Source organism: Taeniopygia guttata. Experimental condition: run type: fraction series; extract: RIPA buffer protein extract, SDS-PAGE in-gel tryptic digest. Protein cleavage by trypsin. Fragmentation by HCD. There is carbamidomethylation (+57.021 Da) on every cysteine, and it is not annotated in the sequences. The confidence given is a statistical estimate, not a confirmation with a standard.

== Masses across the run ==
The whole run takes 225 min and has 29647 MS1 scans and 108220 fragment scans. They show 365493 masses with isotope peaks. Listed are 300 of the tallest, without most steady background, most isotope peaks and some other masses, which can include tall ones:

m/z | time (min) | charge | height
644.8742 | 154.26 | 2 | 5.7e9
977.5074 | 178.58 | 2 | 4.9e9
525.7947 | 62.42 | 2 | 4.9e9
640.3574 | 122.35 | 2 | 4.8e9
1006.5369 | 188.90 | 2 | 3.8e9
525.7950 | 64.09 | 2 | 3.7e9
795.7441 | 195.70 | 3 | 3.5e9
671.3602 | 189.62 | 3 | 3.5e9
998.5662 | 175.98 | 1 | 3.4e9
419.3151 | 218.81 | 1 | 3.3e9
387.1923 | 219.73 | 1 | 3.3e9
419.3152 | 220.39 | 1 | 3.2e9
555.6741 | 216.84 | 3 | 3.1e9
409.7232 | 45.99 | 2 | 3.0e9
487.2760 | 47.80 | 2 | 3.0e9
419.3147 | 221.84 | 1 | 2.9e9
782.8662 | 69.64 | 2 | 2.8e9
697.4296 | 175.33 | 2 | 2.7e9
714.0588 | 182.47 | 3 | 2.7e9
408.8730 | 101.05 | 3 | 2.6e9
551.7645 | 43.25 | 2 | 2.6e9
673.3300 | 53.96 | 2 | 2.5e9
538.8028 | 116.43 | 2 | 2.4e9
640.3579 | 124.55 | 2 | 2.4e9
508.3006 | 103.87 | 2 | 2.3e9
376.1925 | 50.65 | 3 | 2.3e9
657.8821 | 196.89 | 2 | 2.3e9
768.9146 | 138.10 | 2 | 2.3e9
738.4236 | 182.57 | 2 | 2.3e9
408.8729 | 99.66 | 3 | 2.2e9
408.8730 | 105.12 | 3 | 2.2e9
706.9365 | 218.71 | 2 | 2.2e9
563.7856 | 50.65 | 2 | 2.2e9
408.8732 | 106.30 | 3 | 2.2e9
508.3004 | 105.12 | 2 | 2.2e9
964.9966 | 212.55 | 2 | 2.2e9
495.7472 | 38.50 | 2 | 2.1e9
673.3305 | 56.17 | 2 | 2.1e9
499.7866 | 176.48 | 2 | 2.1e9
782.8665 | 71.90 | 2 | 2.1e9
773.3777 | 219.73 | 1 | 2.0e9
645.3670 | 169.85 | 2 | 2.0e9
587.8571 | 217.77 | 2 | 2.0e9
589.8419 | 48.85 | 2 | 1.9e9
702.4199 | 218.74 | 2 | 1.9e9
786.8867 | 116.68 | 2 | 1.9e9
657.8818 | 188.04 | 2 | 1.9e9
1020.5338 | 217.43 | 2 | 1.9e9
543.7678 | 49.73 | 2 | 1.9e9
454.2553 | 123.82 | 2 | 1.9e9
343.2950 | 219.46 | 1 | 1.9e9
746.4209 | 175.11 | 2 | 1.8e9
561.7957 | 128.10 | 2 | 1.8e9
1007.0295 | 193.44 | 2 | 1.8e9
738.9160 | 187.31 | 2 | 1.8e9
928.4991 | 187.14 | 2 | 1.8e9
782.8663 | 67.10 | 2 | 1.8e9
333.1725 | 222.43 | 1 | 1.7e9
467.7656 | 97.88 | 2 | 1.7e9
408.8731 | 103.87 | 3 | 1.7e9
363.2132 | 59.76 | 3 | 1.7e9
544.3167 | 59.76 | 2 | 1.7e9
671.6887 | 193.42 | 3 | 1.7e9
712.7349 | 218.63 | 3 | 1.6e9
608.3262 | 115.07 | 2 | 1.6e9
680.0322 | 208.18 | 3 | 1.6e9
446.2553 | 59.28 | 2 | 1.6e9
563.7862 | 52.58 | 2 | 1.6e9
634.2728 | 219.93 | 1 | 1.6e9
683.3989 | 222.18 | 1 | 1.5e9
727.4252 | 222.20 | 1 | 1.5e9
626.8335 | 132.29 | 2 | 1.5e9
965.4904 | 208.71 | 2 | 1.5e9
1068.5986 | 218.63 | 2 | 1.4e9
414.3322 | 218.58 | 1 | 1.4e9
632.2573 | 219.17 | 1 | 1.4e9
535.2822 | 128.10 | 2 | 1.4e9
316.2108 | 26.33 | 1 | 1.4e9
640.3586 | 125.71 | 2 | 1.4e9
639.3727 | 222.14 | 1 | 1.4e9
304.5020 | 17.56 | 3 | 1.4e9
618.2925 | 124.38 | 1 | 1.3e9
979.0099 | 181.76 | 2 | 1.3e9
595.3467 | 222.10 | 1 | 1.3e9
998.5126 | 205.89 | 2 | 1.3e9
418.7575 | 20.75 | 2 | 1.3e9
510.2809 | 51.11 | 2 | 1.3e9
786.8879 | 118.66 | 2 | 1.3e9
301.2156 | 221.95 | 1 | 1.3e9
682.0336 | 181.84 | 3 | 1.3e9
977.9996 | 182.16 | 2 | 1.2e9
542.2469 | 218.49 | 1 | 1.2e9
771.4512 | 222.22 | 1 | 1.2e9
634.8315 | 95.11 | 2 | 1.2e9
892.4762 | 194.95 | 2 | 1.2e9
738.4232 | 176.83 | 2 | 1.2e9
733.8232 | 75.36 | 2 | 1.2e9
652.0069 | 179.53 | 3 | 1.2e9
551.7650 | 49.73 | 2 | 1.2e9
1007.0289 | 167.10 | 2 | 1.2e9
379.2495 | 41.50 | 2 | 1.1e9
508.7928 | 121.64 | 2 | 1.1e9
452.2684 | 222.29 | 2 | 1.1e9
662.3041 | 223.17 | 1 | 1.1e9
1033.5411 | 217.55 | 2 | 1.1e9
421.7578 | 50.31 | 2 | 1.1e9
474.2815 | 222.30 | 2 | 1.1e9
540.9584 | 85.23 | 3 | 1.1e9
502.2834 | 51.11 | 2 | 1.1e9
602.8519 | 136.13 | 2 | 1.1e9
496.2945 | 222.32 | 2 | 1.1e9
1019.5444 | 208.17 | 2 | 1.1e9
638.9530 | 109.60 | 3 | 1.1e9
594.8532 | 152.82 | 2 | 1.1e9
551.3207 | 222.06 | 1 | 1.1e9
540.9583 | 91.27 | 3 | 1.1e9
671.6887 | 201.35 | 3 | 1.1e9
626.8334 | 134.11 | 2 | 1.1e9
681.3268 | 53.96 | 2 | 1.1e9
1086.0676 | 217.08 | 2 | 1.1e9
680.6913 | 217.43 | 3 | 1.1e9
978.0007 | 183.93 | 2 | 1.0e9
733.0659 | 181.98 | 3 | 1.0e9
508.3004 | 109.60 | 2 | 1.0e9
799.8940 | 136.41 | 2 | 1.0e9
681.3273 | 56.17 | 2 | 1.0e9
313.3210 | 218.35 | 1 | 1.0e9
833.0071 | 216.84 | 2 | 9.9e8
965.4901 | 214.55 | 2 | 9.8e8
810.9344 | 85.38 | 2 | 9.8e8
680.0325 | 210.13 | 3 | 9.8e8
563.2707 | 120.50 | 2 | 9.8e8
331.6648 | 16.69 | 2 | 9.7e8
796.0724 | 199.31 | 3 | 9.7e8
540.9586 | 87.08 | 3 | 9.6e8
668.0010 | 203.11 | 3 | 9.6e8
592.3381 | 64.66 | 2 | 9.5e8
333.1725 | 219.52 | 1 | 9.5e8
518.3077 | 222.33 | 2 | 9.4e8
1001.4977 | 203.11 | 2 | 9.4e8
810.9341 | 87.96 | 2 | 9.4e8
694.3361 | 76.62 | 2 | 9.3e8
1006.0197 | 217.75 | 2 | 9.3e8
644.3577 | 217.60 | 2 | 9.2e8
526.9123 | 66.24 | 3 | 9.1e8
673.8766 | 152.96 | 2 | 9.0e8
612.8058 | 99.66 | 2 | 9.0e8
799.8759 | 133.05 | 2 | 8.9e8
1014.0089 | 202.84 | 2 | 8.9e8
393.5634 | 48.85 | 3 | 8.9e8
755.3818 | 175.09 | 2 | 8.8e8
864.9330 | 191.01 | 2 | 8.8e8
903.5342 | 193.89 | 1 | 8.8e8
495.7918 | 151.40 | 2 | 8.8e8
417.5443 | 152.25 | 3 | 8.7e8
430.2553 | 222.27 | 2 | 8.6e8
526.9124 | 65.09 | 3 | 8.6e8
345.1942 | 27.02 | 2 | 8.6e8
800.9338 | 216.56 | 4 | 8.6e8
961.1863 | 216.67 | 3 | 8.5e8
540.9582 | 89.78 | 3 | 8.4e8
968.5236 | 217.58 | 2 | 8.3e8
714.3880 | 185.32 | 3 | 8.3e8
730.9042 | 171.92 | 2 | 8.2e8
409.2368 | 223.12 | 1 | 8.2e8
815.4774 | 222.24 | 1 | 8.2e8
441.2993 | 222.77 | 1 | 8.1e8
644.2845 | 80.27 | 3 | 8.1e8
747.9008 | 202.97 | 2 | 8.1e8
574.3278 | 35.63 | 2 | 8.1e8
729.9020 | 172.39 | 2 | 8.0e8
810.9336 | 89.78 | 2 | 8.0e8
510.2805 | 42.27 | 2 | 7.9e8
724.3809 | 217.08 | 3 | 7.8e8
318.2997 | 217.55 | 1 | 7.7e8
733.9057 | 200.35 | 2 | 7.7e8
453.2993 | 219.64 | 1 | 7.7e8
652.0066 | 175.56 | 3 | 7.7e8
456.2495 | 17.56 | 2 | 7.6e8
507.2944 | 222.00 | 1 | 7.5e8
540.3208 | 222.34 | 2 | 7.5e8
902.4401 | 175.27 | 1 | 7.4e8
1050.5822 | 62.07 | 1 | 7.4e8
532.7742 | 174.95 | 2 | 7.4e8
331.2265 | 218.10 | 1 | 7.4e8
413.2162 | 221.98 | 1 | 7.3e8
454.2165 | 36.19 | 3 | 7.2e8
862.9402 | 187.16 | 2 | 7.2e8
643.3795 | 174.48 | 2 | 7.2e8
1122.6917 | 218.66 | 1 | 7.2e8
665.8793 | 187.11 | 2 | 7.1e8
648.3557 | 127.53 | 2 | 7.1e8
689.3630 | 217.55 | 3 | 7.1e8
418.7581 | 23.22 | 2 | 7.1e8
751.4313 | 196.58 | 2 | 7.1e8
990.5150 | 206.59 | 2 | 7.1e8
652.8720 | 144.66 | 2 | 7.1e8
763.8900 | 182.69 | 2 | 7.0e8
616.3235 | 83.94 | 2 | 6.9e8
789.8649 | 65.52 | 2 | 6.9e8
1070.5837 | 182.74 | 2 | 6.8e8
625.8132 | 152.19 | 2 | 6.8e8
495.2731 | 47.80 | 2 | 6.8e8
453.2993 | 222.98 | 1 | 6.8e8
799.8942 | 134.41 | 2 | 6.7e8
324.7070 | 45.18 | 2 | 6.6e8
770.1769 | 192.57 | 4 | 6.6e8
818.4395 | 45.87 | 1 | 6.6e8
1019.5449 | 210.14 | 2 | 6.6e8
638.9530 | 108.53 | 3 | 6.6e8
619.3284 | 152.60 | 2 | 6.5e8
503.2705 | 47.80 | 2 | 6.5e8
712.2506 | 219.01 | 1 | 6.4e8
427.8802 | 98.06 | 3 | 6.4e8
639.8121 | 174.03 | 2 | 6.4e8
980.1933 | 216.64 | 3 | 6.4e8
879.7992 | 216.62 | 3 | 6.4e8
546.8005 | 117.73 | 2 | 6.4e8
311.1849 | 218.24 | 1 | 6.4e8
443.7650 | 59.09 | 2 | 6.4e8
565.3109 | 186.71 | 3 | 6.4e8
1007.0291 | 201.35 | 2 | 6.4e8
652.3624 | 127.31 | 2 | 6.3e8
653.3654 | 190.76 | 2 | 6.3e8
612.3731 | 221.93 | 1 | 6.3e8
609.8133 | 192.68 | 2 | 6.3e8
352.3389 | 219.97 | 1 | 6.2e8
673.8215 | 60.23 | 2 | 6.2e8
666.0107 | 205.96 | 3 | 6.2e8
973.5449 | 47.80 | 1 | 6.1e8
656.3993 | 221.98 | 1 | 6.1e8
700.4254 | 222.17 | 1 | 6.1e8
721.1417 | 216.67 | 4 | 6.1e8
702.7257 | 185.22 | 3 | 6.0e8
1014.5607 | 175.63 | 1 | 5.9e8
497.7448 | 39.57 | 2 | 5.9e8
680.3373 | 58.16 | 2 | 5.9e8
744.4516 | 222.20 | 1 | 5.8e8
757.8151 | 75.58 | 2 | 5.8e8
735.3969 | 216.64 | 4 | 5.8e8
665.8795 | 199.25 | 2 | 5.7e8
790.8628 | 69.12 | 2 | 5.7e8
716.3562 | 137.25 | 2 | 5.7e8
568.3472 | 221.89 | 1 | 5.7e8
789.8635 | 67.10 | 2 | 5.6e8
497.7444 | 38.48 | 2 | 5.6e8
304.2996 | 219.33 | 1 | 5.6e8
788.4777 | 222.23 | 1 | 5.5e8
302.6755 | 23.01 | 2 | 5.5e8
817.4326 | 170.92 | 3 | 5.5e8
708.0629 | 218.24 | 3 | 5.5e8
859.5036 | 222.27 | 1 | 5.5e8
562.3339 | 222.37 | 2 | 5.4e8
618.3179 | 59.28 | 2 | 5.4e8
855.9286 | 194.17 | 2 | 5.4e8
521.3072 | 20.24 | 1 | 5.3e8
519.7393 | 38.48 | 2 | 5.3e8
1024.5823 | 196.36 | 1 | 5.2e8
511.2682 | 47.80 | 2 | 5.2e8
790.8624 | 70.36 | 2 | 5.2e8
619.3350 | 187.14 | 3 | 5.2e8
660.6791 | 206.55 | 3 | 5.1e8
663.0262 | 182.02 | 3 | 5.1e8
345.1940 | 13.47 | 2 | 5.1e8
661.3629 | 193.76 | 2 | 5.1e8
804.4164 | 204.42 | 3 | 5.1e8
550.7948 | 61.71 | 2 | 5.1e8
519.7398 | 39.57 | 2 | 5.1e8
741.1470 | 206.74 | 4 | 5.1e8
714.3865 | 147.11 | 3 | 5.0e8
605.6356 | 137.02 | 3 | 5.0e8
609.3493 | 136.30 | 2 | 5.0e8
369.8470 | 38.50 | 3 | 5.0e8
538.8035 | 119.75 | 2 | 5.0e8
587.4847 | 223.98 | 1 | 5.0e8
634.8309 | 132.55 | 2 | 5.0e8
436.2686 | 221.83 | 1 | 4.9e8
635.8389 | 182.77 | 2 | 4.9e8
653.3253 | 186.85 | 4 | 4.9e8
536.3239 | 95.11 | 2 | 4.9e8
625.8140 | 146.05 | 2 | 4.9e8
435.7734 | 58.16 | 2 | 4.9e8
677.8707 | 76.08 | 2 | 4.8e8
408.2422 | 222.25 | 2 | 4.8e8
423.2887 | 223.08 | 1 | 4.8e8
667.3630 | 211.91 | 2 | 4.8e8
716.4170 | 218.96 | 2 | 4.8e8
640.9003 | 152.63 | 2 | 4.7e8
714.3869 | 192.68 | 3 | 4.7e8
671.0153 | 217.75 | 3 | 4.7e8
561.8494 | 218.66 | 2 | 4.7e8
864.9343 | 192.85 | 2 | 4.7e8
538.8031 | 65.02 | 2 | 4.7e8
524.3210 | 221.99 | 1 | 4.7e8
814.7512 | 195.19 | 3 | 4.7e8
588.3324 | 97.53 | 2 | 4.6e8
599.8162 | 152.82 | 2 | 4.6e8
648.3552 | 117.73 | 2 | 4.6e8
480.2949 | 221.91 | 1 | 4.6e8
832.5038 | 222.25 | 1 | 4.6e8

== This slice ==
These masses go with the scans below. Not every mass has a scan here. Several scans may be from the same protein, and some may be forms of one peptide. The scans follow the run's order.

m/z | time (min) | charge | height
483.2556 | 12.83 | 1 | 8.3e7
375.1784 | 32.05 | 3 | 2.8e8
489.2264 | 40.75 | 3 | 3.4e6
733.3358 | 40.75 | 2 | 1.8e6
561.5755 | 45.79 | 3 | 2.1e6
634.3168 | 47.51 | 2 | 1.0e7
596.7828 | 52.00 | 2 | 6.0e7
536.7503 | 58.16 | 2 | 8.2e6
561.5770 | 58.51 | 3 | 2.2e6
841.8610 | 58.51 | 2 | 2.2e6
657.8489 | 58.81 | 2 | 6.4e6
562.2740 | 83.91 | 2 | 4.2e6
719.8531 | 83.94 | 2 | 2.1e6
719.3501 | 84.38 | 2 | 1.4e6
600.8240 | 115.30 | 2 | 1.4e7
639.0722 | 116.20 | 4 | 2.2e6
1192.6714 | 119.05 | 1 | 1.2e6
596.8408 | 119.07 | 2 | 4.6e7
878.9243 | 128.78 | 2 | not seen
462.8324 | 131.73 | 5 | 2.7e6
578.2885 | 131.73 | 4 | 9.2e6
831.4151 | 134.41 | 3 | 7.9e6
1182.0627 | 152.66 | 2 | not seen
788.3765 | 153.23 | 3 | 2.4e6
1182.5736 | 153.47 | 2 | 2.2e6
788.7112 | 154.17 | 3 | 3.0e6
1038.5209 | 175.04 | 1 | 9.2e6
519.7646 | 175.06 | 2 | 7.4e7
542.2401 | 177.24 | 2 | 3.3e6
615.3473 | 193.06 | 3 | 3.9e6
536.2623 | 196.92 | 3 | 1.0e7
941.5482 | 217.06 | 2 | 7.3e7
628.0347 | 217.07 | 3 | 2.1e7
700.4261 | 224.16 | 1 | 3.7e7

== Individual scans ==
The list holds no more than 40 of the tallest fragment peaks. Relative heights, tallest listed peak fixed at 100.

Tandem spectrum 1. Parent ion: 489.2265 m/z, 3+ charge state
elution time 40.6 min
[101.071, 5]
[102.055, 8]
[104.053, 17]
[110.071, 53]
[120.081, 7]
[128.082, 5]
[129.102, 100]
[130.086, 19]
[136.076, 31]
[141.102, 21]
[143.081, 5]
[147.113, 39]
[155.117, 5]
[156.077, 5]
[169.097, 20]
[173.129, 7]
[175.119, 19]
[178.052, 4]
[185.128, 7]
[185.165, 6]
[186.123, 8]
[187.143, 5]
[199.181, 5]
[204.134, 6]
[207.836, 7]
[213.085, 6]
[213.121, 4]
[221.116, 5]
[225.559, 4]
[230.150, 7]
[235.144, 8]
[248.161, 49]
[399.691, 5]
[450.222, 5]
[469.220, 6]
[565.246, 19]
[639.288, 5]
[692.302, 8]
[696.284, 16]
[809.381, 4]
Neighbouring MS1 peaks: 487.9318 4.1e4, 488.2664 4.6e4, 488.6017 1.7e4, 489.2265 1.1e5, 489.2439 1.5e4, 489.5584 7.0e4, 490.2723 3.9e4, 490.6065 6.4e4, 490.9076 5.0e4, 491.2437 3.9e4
Identified fragments: {"y1": 147.11, "y2": 248.16, "y4": 450.22, "y5": 565.25, "y6": 696.28, "y7": 809.38, "b2": 169.10, "b4": 469.22, "y1-H2O": 129.10, "y1-NH3": 130.09, "y2-H2O": 230.15, "b6-H2O": 639.29, "a2": 141.10, "immonium M": 104.05, "immonium H": 110.07, "immonium Y": 136.08}
ID: PAYHSTLMDSDTK (secure, 99%)

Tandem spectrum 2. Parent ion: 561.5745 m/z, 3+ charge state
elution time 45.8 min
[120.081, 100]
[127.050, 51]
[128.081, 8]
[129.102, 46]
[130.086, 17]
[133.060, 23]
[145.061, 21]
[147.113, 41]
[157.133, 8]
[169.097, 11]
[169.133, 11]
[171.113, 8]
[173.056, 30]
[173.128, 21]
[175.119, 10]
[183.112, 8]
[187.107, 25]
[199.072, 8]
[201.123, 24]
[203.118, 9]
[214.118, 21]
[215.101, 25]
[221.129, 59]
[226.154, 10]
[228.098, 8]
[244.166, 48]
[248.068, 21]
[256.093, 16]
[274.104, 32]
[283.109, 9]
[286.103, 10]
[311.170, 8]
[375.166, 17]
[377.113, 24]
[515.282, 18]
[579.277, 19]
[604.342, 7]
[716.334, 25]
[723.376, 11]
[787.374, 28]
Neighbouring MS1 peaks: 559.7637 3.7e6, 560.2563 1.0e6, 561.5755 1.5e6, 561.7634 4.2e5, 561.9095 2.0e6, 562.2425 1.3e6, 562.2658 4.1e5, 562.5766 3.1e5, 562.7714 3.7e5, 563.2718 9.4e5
Identified fragments: {"y1": 147.11, "y2": 244.17, "y5": 579.28, "y6": 716.33, "y7": 787.37, "b2": 173.06, "b3": 274.10, "y1-H2O": 129.10, "y1-NH3": 130.09, "y2-H2O": 226.15, "y5-CH4SO": 515.28, "y7-CH4SO": 723.38, "b3-H2O": 256.09, "a2": 145.06, "VA internal": 171.11, "SC internal": 248.07, "SCE internal": 377.11, "immonium F": 120.08}
ID: GDTFSCEVAHSTM(+15.99)PK (secure, 99%)

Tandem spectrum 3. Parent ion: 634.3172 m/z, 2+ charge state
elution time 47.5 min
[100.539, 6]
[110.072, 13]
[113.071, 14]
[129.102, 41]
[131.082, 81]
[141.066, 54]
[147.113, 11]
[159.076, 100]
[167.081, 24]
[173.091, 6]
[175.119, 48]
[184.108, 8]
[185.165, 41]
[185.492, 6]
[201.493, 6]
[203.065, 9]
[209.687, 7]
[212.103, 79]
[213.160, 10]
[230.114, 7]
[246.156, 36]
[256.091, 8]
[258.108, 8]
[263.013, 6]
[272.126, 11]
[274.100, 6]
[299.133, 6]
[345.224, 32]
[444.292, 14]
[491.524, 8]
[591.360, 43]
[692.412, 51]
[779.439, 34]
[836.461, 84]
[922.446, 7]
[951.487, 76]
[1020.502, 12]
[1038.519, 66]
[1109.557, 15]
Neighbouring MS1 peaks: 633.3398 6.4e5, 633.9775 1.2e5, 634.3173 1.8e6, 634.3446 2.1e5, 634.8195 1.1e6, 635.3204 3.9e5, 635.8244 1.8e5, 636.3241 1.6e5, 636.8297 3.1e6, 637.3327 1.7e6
Identified fragments: {"y1": 175.12, "y2": 246.16, "y3": 345.22, "y4": 444.29, "y5": 591.36, "y6": 692.41, "y7": 779.44, "y8": 836.46, "y9": 951.49, "y10": 1038.52, "y11": 1109.56, "b2": 159.08, "b3": 230.11, "y10-H2O": 1020.50, "b2-H2O": 141.07, "b3-H2O": 212.10, "b4-H2O": 299.13, "a2": 131.08, "SD internal": 203.07}
ID: ASASDGSTFVVAR (secure, 99%)

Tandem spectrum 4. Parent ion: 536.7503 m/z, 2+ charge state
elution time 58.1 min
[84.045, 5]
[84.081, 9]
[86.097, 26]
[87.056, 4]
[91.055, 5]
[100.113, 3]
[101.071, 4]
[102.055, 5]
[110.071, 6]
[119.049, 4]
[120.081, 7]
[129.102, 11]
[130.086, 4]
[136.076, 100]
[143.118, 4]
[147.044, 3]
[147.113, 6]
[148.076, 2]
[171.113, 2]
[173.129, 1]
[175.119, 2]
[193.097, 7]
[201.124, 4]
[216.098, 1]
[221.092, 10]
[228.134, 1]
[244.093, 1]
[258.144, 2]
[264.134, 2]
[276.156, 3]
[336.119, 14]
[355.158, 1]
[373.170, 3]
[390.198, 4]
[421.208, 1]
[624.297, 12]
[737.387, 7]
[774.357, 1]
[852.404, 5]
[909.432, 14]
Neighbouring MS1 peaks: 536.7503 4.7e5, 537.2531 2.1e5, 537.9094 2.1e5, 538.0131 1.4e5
Identified fragments: {"y1": 147.11, "y2": 276.16, "y3": 390.20, "y5": 624.30, "y6": 737.39, "y7": 852.40, "y8": 909.43, "b2": 221.09, "b3": 336.12, "y1-H2O": 129.10, "y1-NH3": 130.09, "y2-H2O": 258.14, "y3-NH3": 373.17, "a2": 193.10, "LS-CO internal": 173.13, "LS internal": 201.12, "NE-CO internal": 216.10, "NE internal": 244.09, "immonium E-H2O": 84.05, "immonium K-NH3": 84.08, "immonium L/I": 86.10, "immonium N": 87.06, "immonium E": 102.06, "immonium F": 120.08, "immonium Y": 136.08}
ID: YGDLSFNEK (secure, 99%)

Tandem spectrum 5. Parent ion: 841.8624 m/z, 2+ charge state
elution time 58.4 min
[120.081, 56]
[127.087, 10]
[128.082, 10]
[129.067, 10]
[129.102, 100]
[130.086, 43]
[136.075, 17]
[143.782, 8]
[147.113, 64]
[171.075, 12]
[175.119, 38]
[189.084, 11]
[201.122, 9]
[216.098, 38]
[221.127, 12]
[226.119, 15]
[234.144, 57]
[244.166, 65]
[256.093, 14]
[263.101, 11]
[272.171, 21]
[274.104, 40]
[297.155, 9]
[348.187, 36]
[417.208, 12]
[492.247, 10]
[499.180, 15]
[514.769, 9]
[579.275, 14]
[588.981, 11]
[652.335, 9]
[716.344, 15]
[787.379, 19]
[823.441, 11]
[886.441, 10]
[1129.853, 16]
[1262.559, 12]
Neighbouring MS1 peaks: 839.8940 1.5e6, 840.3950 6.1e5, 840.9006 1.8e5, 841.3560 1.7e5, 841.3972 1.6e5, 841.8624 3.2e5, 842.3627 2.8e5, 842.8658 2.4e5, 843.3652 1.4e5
Same neutral mass as scan 2, in a different charge state, but 13 min later. Shared peaks include that scan's b3, y1, y2, y5, y6 and y7.
Identified fragments: {"y1": 147.11, "y2": 244.17, "y4": 492.25, "y5": 579.28, "y6": 716.34, "y7": 787.38, "y8": 886.44, "y11": 1262.56, "b3": 274.10, "y1-H2O": 129.10, "y1-NH3": 130.09, "b3-H2O": 256.09, "immonium F": 120.08}
ID: GDTFSCEVAHSTM(+15.99)PK (secure, 99%)

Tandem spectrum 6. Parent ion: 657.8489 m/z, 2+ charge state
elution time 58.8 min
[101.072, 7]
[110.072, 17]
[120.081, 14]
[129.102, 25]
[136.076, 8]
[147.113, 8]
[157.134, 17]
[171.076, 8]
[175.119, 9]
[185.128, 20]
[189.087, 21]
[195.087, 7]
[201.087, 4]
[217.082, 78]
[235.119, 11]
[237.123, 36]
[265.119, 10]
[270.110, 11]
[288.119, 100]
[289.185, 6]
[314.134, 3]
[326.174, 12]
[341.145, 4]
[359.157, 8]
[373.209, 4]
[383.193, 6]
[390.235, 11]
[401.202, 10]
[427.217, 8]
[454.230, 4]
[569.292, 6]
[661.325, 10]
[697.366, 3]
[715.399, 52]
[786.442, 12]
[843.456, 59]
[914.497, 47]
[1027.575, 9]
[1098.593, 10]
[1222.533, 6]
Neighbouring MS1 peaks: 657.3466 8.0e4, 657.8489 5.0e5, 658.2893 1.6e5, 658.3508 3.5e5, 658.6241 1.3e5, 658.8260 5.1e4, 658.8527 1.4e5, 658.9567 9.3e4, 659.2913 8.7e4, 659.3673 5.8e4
Identified fragments: {"y1": 147.11, "y3": 289.19, "y4": 390.24, "y7": 715.40, "y8": 786.44, "y9": 843.46, "y10": 914.50, "y11": 1027.58, "b2": 217.08, "b3": 288.12, "b4": 401.20, "y1-H2O": 129.10, "y4-NH3": 373.21, "b3-H2O": 270.11, "b4-H2O": 383.19, "b5-H2O": 454.23, "a2": 189.09, "AL-CO internal": 157.13, "AL internal": 185.13, "EA internal": 201.09, "PLD internal": 326.17, "DTAA internal": 359.16, "PLDT internal": 427.22, "PLDTAA internal": 569.29}
ID: SEALAGAPLDTAAK (secure, 99%)

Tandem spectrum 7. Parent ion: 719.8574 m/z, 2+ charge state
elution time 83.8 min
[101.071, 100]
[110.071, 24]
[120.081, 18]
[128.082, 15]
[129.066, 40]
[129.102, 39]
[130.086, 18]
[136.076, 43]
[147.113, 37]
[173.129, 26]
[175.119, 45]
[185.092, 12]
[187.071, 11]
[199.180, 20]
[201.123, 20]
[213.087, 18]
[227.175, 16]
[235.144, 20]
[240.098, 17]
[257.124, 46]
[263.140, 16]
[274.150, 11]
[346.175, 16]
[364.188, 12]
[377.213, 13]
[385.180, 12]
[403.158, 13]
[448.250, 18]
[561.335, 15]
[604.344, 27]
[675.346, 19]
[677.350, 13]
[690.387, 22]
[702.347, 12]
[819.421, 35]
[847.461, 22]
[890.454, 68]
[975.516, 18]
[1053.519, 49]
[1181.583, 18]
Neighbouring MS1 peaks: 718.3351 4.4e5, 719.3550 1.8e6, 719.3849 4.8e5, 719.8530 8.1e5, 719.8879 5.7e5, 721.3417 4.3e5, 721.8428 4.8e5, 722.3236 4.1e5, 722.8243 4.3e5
Identified fragments: {"y1": 175.12, "y3": 377.21, "y4": 448.25, "y5": 561.34, "y7": 819.42, "y8": 890.45, "y9": 1053.52, "y10": 1181.58, "b2": 129.07, "b3": 257.12, "b4": 385.18, "b3-NH3": 240.10, "a2": 101.07, "immonium Y": 136.08}
ID: GAQQYAEELATTR via the M+1 peak (secure, 99%)

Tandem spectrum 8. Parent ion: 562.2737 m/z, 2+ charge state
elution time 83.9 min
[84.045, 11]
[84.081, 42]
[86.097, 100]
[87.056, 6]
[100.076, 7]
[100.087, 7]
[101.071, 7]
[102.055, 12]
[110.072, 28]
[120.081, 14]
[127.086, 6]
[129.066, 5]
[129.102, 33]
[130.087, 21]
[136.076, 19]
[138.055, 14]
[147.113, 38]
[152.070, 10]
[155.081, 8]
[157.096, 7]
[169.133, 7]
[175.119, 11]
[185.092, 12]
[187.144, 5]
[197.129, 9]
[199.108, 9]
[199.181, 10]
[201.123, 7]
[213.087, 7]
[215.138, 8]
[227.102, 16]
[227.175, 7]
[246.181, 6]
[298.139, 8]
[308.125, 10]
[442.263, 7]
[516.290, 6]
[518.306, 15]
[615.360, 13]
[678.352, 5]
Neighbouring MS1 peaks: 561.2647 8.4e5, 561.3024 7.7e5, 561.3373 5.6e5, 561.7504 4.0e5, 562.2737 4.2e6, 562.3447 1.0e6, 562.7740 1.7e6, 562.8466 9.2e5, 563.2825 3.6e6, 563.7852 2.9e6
Identified fragments: no assignments
ID: no peptide assigned

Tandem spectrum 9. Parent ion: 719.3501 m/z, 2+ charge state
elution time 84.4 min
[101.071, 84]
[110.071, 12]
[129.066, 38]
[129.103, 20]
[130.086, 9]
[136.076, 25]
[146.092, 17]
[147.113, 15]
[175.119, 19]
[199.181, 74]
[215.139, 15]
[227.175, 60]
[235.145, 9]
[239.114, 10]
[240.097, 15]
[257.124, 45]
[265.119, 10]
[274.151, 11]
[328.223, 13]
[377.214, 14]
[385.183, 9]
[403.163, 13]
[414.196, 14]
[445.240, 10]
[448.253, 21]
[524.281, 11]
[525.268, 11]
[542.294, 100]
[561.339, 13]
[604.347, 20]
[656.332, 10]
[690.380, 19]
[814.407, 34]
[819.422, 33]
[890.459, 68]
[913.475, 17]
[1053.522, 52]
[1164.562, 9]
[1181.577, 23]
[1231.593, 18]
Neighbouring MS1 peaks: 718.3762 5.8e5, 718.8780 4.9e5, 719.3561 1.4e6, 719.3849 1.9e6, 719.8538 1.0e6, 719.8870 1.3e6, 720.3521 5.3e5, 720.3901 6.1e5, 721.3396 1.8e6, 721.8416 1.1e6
Identified fragments: {"y1": 175.12, "y3": 377.21, "y4": 448.25, "y5": 561.34, "y6": 690.38, "y7": 819.42, "y8": 890.46, "y9": 1053.52, "y10": 1181.58, "b2": 129.07, "b3": 257.12, "b4": 385.18, "y10-NH3": 1164.56, "b3-H2O": 239.11, "b3-NH3": 240.10, "a2": 101.07, "immonium Y": 136.08}
ID: GAQQYAEELATTR (secure, 99%)

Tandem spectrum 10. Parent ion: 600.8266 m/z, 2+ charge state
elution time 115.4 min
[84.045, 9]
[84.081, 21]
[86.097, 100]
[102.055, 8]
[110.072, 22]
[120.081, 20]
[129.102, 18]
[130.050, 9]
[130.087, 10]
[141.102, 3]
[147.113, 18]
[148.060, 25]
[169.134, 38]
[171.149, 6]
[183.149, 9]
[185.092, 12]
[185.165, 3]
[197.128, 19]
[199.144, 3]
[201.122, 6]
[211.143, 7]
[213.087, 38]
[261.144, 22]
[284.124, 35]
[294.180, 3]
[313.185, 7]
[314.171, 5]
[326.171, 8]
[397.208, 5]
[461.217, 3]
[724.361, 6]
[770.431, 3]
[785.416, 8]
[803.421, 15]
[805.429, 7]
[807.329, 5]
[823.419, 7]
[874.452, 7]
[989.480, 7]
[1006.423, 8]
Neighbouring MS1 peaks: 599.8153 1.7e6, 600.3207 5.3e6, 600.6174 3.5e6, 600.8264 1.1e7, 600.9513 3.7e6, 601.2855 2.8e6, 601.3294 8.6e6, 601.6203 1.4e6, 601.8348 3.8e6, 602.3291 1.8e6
Identified fragments: {"y1": 148.06, "y2": 261.14, "y1-H2O": 130.05, "b9-H2O": 724.36, "b10-H2O": 823.42, "ALE internal": 314.17, "immonium E-H2O": 84.05, "immonium L/I": 86.10, "immonium E": 102.06}
ID: AALEAAGGTVVLE (uncertain, 60%)

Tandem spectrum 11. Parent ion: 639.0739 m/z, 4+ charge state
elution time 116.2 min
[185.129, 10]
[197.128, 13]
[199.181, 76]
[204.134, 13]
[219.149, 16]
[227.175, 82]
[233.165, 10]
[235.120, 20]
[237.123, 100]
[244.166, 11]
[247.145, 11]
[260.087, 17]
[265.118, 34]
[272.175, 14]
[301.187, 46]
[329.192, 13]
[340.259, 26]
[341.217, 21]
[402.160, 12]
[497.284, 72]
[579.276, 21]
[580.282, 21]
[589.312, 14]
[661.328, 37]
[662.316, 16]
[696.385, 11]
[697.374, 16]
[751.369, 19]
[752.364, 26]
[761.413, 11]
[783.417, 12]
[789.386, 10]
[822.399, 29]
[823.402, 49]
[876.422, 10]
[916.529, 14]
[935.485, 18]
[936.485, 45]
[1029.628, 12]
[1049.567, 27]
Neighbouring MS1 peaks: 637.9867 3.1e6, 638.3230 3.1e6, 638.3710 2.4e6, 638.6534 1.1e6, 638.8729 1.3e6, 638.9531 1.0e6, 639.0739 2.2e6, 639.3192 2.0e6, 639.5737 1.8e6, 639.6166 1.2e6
Identified fragments: {"y2": 244.17, "y3": 341.22, "y7": 783.42}
ID: SRAEEGKENILHCFVTGFHPPK (uncertain, 60%)
Probably mixed in: LLIIATAPYGDK, charge 2, m/z 637.87; its peaks: b2 227.18, b3 340.26, y5 579.28, y8 822.40, y9 935.49

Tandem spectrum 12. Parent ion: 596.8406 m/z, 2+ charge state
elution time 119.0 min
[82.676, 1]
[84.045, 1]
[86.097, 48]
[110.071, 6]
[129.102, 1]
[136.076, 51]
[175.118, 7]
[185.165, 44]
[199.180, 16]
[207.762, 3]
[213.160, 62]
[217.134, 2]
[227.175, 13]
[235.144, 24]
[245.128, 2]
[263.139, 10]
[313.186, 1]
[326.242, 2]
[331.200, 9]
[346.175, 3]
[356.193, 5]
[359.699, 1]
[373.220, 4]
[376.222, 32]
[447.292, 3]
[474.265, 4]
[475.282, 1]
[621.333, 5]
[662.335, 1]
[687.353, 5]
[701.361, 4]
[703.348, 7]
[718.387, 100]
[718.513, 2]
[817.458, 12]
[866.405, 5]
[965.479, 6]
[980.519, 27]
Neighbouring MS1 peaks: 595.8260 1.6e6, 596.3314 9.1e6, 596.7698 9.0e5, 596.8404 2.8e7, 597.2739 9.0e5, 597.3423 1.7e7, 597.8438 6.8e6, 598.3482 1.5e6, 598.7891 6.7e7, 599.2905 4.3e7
Identified fragments: {"y1": 175.12, "y3": 373.22, "y4": 474.27, "y5": 621.33, "y6": 718.39, "y6(2+)": 359.70, "y7": 817.46, "y8": 980.52, "b2": 213.16, "b3": 376.22, "b4": 475.28, "y3-NH3": 356.19, "y6-NH3": 701.36, "a2": 185.17, "PF-CO internal": 217.13, "VY-CO internal": 235.14, "PF internal": 245.13, "VY internal": 263.14, "PFT internal": 346.18, "immonium L/I": 86.10, "immonium Y": 136.08}
ID: LVYVPFTPTR (secure, 99%)

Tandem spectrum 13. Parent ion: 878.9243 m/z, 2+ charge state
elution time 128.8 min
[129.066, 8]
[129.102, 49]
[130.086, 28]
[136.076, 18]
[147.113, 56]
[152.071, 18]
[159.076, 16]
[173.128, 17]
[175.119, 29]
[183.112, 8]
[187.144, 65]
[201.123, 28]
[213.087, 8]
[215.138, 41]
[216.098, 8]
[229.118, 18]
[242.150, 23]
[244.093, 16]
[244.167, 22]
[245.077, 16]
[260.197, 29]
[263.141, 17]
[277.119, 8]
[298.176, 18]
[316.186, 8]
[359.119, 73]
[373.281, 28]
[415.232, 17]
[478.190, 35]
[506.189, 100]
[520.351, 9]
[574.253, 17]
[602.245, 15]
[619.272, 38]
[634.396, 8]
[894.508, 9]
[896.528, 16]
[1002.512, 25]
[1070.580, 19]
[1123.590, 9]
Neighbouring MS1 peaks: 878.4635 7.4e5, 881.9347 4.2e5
Identified fragments: no assignments
ID: no peptide assigned

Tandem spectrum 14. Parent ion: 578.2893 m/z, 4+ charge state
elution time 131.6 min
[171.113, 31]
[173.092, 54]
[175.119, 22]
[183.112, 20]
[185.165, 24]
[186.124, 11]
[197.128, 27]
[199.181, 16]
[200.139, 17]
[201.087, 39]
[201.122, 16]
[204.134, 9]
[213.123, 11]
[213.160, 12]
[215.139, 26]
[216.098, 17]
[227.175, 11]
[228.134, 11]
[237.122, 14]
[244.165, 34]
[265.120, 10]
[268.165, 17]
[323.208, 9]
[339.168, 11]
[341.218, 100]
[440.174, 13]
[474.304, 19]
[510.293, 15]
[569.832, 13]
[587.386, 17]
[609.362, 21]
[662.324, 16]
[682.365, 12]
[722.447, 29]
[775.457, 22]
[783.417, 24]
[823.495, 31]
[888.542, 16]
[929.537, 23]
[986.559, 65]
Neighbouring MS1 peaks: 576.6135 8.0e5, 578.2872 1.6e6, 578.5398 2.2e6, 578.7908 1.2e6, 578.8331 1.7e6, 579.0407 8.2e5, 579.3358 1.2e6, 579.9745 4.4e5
Identified fragments: {"y2": 244.17, "y3": 341.22, "y3(2+)": 171.11, "y6": 682.37, "y7": 783.42, "b2": 201.09, "y3-H2O": 323.21, "a2": 173.09}
ID: AEEGKENILHCFVTGFHPPK (probable, 90%)
Probably mixed in: AVYTLVSLYK, charge 2, m/z 578.83; its peaks: y4 510.29, y5 609.36, y6 722.45, y7 823.50, y8 986.56

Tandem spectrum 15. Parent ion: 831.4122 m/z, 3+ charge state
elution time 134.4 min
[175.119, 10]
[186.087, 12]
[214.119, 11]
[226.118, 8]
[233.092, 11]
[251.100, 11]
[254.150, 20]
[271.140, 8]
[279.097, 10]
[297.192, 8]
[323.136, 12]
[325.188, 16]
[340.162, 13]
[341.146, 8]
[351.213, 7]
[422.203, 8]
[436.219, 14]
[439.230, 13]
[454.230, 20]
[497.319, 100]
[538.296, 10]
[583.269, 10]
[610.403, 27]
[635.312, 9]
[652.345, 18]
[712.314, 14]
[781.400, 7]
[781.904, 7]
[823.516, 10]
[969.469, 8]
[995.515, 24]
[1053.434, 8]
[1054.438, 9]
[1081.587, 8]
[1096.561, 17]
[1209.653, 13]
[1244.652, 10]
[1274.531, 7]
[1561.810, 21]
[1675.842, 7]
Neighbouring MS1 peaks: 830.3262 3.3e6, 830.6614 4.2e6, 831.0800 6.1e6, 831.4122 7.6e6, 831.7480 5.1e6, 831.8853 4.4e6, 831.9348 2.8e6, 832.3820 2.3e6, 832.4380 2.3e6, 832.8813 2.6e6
Identified fragments: {"y4": 497.32, "y5": 610.40, "y7": 823.52, "y9": 1081.59, "y10": 1244.65, "y13": 1561.81, "y13(2+)": 781.40, "y14": 1675.84, "b2": 279.10, "y5-NH3(2+)": 297.19, "a2": 251.10, "PAG internal": 226.12, "GNV internal": 271.14, "PAGN internal": 340.16, "DPAG internal": 341.15, "PPR internal": 351.21, "PAGNV internal": 439.23, "PAGNVV internal": 538.30, "y13(2+)+i": 781.90}
ID: YDPAGNVVNPGYYEENVLPPRK via the M+1 peak (favoured, 75%); or YDPAGN(+0.98)VVNPGYYEENVLPPRK (outside chance, 10%)
A deamidated peptide is hard to tell from a heavier isotope of the unmodified one.

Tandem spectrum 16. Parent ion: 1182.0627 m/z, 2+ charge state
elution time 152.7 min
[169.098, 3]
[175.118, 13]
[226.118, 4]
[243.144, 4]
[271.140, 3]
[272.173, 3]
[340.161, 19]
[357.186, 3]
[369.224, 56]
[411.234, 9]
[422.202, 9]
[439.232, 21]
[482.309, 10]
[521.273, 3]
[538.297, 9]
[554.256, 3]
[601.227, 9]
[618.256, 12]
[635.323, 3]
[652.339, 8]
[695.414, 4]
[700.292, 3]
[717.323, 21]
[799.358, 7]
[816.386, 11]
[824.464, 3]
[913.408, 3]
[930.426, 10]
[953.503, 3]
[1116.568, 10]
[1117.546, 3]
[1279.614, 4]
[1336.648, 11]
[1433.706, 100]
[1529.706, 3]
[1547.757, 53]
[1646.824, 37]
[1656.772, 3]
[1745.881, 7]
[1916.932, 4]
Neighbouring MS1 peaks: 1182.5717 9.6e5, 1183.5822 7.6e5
Identified fragments: {"y1": 175.12, "y2": 272.17, "y3": 369.22, "y4": 482.31, "y6": 695.41, "y7": 824.46, "y8": 953.50, "y9": 1116.57, "y10": 1279.61, "y11": 1336.65, "y12": 1433.71, "y13": 1547.76, "y14": 1646.82, "y15": 1745.88, "y17": 1916.93, "b6": 618.26, "b7": 717.32, "b8": 816.39, "b9": 930.43, "b6-NH3": 601.23, "b7-NH3": 700.29, "b8-NH3": 799.36, "b9-NH3": 913.41, "PA internal": 169.10, "PAG internal": 226.12, "GNV internal": 271.14, "PAGN internal": 340.16, "PAGNV internal": 439.23, "PAGNVV internal": 538.30}
ID: YDPAGNVVNPGYYEENVLPPR (secure, 99%)

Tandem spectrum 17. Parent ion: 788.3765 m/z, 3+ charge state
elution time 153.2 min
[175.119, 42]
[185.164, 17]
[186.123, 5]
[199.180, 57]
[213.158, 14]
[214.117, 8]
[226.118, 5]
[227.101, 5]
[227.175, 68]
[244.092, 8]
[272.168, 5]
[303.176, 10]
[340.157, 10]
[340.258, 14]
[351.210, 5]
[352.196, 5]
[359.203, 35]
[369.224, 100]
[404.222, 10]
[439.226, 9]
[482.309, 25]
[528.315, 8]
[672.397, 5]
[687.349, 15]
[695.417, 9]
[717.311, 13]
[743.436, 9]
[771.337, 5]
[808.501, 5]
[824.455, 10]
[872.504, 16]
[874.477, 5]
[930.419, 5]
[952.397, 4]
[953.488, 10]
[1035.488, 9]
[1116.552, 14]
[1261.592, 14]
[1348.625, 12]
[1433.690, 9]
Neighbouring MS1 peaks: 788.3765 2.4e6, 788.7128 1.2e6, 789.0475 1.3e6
The same neutral mass as scan 16, at another charge. Recurring here: scan 16's y2, y3, y4, y6, y7, y8, y9 and y12.
Identified fragments: {"y1": 175.12, "y2": 272.17, "y3": 369.22, "y4": 482.31, "y6": 695.42, "y7": 824.46, "y8": 953.49, "y9": 1116.55, "y12": 1433.69, "b7": 717.31, "b9": 930.42, "y3-H2O": 351.21, "y3-NH3": 352.20, "y7-NH3(2+)": 404.22, "y10-H2O": 1261.59, "VL-CO internal": 185.16, "NV-CO internal": 186.12, "VL internal": 213.16, "NV internal": 214.12, "PAG internal": 226.12, "EN internal": 244.09, "PAGN internal": 340.16, "PAGNV internal": 439.23}
ID: YDPAGNVVNPGYYEENVLPPR (probable, 90%)

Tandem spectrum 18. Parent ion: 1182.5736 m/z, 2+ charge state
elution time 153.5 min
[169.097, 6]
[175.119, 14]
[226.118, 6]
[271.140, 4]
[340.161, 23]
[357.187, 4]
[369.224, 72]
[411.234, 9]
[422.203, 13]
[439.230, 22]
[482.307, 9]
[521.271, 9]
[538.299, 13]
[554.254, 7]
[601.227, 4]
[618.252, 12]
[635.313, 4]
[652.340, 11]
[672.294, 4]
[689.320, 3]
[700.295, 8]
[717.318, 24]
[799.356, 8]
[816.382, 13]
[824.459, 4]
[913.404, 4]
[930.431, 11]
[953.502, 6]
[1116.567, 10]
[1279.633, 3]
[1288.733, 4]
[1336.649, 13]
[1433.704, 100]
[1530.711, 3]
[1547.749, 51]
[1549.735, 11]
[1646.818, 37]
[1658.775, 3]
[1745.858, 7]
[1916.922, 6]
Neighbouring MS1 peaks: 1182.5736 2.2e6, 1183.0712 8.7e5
Identified fragments: {"y1": 175.12, "y3": 369.22, "y4": 482.31, "y7": 824.46, "y8": 953.50, "y9": 1116.57, "y10": 1279.63, "y11": 1336.65, "y12": 1433.70, "y13": 1547.75, "y14": 1646.82, "y17": 1916.92, "b6": 618.25, "b7": 717.32, "b8": 816.38, "b9": 930.43, "y13-NH3": 1530.71, "b6-NH3": 601.23, "b7-NH3": 700.30, "b8-NH3": 799.36, "b9-NH3": 913.40, "a7": 689.32, "PA internal": 169.10, "PAG internal": 226.12, "GNV internal": 271.14, "PAGN internal": 340.16, "PAGNV internal": 439.23, "PAGNVV internal": 538.30}
ID: YDPAGNVVNPGYYEENVLPPR via the M+1 peak (secure, 99%)

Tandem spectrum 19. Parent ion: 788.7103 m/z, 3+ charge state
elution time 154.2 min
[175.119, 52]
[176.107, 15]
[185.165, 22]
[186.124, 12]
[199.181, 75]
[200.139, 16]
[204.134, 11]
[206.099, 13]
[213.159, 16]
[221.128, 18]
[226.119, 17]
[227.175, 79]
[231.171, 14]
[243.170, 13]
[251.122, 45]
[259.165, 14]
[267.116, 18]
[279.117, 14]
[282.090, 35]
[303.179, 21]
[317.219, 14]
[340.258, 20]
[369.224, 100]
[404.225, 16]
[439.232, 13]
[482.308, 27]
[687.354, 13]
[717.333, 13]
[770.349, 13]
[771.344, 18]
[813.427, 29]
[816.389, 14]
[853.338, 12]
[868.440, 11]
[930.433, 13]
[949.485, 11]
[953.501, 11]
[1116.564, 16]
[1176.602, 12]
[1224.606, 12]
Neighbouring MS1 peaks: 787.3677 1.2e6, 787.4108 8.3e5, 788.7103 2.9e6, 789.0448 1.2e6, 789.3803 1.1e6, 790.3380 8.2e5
Identified fragments: {"y1": 175.12, "y3": 369.22, "y4": 482.31, "y8": 953.50, "y9": 1116.56, "b8": 816.39, "b9": 930.43, "y7-NH3(2+)": 404.23, "PAG internal": 226.12, "PAGNV internal": 439.23}
ID: YDPAGNVVNPGYYEENVLPPR via the M+1 peak (favoured, 70%); or YDPAGNVVN(+0.98)PGYYEENVLPPR (outside chance, 15%)
A deamidated peptide is hard to tell from a heavier isotope of the unmodified one.

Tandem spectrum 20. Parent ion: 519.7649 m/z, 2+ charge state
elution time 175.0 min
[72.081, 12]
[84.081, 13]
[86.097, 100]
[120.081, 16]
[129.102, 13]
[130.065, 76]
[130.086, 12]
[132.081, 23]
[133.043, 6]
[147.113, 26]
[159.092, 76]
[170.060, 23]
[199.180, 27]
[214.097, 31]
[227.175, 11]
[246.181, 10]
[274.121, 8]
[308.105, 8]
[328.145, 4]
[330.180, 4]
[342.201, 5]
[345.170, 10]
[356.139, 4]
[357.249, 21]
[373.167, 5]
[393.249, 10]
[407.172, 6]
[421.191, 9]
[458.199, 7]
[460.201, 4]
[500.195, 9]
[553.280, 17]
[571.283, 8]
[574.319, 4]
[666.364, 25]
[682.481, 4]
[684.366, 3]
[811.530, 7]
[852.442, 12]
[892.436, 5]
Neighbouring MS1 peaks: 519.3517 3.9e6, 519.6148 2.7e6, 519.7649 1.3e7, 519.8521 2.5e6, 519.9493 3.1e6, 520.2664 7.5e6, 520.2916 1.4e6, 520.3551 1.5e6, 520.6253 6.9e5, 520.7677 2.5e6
Identified fragments: {"y1": 147.11, "y2": 246.18, "y3": 393.25, "y4": 553.28, "y5": 666.36, "y6": 852.44, "b2": 373.17, "y1-H2O": 129.10, "y1-NH3": 130.09, "a2": 345.17, "IC internal": 274.12, "CF internal": 308.11, "CFV internal": 407.17, "ICF internal": 421.19, "WIC internal": 460.20, "immonium V": 72.08, "immonium K-NH3": 84.08, "immonium L/I": 86.10, "immonium F": 120.08, "immonium C(cam)": 133.04, "immonium W": 159.09}
ID: WWICFVK (secure, 99%)

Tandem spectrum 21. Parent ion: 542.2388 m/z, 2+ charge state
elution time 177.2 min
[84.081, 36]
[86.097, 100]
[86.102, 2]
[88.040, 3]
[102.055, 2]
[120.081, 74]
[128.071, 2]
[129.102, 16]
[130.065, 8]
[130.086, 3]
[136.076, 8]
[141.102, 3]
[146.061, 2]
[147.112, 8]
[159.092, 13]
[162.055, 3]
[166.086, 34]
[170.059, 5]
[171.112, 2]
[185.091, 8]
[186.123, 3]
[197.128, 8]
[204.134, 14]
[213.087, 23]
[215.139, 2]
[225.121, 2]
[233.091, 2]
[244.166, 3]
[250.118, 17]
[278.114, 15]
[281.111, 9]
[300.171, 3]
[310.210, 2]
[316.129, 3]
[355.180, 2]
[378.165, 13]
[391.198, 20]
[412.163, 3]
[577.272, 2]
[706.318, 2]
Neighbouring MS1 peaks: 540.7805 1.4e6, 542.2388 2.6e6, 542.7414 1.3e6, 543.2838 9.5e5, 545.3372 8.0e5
Identified fragments: {"y1": 166.09, "y2": 281.11, "y3": 378.17, "b2": 278.11, "b3": 391.20, "b4": 577.27, "b5": 706.32, "a2": 250.12, "PD-CO internal": 185.09, "PD internal": 213.09, "LW internal": 300.17, "WE internal": 316.13, "immonium L/I": 86.10, "immonium D": 88.04, "immonium E": 102.06, "immonium F": 120.08, "immonium Y": 136.08, "immonium W": 159.09}
ID: NYLWEPDF (probable, 90%)

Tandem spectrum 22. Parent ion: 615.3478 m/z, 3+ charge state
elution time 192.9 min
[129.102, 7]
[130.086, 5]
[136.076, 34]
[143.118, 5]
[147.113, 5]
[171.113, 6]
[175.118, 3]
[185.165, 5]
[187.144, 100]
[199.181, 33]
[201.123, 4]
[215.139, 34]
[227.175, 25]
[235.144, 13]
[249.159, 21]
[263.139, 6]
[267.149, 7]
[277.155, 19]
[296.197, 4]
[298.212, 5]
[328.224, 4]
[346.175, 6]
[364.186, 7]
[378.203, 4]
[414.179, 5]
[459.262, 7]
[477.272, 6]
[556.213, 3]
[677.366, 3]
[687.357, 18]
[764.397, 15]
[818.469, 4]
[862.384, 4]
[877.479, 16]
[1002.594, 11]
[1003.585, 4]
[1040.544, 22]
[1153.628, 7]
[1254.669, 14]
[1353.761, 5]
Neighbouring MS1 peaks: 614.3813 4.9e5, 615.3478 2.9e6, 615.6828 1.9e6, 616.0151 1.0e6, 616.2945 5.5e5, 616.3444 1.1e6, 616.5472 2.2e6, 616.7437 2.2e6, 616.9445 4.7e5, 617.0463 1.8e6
Identified fragments: {"y1": 147.11, "y5": 677.37, "y6": 764.40, "y7": 877.48, "y8": 1040.54, "y9": 1153.63, "y10": 1254.67, "b2": 215.14, "b3": 328.22, "y1-H2O": 129.10, "y1-NH3": 130.09, "a2": 187.14, "LI-CO internal": 199.18, "VT internal": 201.12, "LI internal": 227.18, "YV-CO internal": 235.14, "IY-CO internal": 249.16, "YV internal": 263.14, "IY internal": 277.16, "YVT-H2O internal": 346.18, "YVT internal": 364.19, "TLY internal": 378.20, "IYVT internal": 477.27, "immonium Y": 136.08}
ID: TLIYVTLYISECLKK (secure, 99%)

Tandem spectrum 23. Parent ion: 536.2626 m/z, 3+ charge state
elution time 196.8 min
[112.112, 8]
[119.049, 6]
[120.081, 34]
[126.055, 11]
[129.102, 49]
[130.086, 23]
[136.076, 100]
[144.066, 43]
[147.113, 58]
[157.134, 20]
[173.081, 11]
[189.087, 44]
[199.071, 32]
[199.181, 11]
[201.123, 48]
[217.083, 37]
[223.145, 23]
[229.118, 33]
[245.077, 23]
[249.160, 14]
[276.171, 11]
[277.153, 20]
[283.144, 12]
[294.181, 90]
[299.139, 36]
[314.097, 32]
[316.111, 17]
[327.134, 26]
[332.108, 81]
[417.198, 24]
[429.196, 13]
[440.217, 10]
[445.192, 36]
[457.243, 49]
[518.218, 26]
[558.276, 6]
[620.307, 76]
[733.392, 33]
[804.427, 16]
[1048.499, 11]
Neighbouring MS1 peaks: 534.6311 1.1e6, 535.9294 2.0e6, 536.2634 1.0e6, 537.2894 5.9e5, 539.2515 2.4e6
Identified fragments: {"y1": 147.11, "y2": 294.18, "y3": 457.24, "y4": 620.31, "y5": 733.39, "y6": 804.43, "y8": 1048.50, "b2": 217.08, "b3": 332.11, "b4": 445.19, "b5": 558.28, "y1-H2O": 129.10, "y1-NH3": 130.09, "y2-H2O": 276.17, "y2-NH3": 277.15, "y3-NH3": 440.22, "b2-H2O": 199.07, "b3-H2O": 314.10, "a2": 189.09, "a4": 417.20, "DI-CO internal": 201.12, "DI internal": 229.12, "DE internal": 245.08, "YY-CO internal": 299.14, "DEA internal": 316.11, "YY internal": 327.13, "IDEA internal": 429.20, "immonium F": 120.08, "immonium Y": 136.08}
ID: DTDIIDEAIYYFK via the M+1 peak (secure, 99%)

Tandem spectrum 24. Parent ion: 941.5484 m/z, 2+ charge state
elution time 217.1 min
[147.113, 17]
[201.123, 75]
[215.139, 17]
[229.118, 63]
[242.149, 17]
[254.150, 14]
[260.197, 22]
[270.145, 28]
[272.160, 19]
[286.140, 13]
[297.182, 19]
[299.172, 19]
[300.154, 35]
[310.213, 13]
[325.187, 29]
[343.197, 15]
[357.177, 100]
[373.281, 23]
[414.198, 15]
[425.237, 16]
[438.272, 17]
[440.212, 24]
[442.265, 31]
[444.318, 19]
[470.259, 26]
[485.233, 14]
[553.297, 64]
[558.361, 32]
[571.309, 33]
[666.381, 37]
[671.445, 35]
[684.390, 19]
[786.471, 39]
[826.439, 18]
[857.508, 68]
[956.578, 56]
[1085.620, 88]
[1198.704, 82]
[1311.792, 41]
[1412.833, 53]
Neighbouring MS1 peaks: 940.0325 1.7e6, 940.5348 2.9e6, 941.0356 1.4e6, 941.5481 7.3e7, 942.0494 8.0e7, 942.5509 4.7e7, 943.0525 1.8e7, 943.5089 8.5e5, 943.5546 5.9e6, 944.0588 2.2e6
Identified fragments: {"y1": 147.11, "y2": 260.20, "y3": 373.28, "y4": 444.32, "y5": 558.36, "y6": 671.45, "y7": 786.47, "y8": 857.51, "y9": 956.58, "y10": 1085.62, "y11": 1198.70, "y12": 1311.79, "y13": 1412.83, "b2": 229.12, "b3": 300.15, "b4": 357.18, "b5": 470.26, "b6": 571.31, "b7": 684.39, "b6-H2O": 553.30, "b7-H2O": 666.38, "a2": 201.12, "a3": 272.16, "a5": 442.27, "LT internal": 215.14, "IAG internal": 242.15, "VAD internal": 286.14, "LNA internal": 299.17, "AGLT internal": 343.20, "ADLN internal": 414.20}
ID: DIAGLTLLEVADLNALLK (secure, 99%)

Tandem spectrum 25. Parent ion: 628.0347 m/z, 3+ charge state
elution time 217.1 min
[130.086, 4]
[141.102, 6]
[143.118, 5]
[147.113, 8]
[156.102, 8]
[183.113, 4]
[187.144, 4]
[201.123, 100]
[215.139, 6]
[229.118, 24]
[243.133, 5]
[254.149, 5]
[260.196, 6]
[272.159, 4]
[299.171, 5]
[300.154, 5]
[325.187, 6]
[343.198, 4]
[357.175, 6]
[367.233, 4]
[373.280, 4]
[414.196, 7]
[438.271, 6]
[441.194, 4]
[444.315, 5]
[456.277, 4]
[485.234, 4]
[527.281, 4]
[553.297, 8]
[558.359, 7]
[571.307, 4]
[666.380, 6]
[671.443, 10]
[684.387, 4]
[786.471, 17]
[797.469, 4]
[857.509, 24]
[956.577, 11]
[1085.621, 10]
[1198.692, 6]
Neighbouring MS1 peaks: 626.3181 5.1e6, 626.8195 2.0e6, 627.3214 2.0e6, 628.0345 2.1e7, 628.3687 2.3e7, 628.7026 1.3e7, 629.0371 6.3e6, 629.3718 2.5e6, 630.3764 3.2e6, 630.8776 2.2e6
Same neutral mass as scan 24, in a different charge state and at about the same time. The peaks in common include scan 24's y4, y5, y6, y7, y8, y9, y10 and y11.
Identified fragments: {"y1": 147.11, "y2": 260.20, "y3": 373.28, "y3(2+)": 187.14, "y4": 444.32, "y5": 558.36, "y6": 671.44, "y7": 786.47, "y8": 857.51, "y9": 956.58, "y10": 1085.62, "y11": 1198.69, "b2": 229.12, "b3": 300.15, "b4": 357.18, "b6": 571.31, "b7": 684.39, "b8": 797.47, "y1-NH3": 130.09, "b6-H2O": 553.30, "b7-H2O": 666.38, "a2": 201.12, "a3": 272.16, "LT internal": 215.14, "LE internal": 243.13, "LNA internal": 299.17, "AGLT internal": 343.20, "ADLN internal": 414.20}
ID: DIAGLTLLEVADLNALLK (secure, 99%)

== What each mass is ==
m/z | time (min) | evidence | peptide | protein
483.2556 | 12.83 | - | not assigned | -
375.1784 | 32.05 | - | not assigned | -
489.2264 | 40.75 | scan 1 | PAYHSTLMDSDTK | ARPC3
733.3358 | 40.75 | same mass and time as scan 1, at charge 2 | PAYHSTLMDSDTK | ARPC3
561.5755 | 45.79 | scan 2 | GDTFSCEVAHSTM(+15.99)PK | Beta-2-microglobulin (B5G1N1)
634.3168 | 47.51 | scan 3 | ASASDGSTFVVAR | GLIPR2
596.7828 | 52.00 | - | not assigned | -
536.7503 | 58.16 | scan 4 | YGDLSFNEK | Beta-2-microglobulin (B5G1N1)
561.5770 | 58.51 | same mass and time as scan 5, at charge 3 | GDTFSCEVAHSTM(+15.99)PK | Beta-2-microglobulin (B5G1N1)
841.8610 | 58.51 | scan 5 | GDTFSCEVAHSTM(+15.99)PK | Beta-2-microglobulin (B5G1N1)
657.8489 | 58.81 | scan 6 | SEALAGAPLDTAAK | MRPL12
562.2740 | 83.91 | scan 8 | not assigned | -
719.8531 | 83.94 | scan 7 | GAQQYAEELATTR via the M+1 peak | GLIPR2
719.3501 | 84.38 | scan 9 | GAQQYAEELATTR | GLIPR2
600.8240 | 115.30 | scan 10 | AALEAAGGTVVLE (uncertain) | MRPL12, if the peptide is right
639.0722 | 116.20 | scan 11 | SRAEEGKENILHCFVTGFHPPK (uncertain) | Beta-2-microglobulin (B5G1N1), if the peptide is right
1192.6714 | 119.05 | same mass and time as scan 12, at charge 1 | LVYVPFTPTR | Beta-2-microglobulin (B5G1N1)
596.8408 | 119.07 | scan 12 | LVYVPFTPTR | Beta-2-microglobulin (B5G1N1)
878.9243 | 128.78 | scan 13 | not assigned | -
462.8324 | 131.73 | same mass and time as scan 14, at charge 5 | AEEGKENILHCFVTGFHPPK | Beta-2-microglobulin (B5G1N1)
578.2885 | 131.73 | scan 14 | AEEGKENILHCFVTGFHPPK | Beta-2-microglobulin (B5G1N1)
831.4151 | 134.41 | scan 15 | YDPAGNVVNPGYYEENVLPPRK via the M+1 peak (uncertain) | GLIPR2
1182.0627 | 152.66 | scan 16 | YDPAGNVVNPGYYEENVLPPR | GLIPR2
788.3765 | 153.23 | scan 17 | YDPAGNVVNPGYYEENVLPPR | GLIPR2
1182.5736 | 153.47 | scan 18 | YDPAGNVVNPGYYEENVLPPR via the M+1 peak | GLIPR2
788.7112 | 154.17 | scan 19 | YDPAGNVVNPGYYEENVLPPR via the M+1 peak (uncertain) | GLIPR2
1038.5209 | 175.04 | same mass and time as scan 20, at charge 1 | WWICFVK | ARPC3
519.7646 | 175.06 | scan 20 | WWICFVK | ARPC3
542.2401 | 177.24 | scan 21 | NYLWEPDF | Beta-2-microglobulin (B5G1N1)
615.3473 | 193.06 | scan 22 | TLIYVTLYISECLKK | ARPC3
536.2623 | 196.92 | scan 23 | DTDIIDEAIYYFK via the M+1 peak | ARPC3
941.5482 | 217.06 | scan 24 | DIAGLTLLEVADLNALLK | MRPL12
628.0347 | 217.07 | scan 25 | DIAGLTLLEVADLNALLK | MRPL12
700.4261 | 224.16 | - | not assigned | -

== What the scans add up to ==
- Scans 1, 20, 22 and 23: 4 peptides of Actin-related protein 2/3 complex subunit 3 (ARPC3, A0A674H0D9). These scans cover residues 32-44, 68-80, 97-111 and 189-195 of its 208 residues.
- Scans 2, 4, 5, 12, 14 and 21: 5 peptides of Beta-2-microglobulin (B5G1N1). These scans cover residues 36-55, 72-80, 86-110 and 113-120 of its 120 residues. Scan 11 may belong here too.
- Scans 3, 7, 9, 15, 16, 17, 18 and 19: 4 peptides of Golgi-associated plant pathogenesis-related protein 1 (GLIPR2, H0ZEY4). These scans cover residues 58-70 and 140-174 of its 174 residues.
- Scans 6, 24 and 25: 2 peptides of Large ribosomal subunit protein bL12m (MRPL12, A0A674GNU7). These scans cover residues 40-53 and 65-82 of its 192 residues. Scan 10 may belong here too.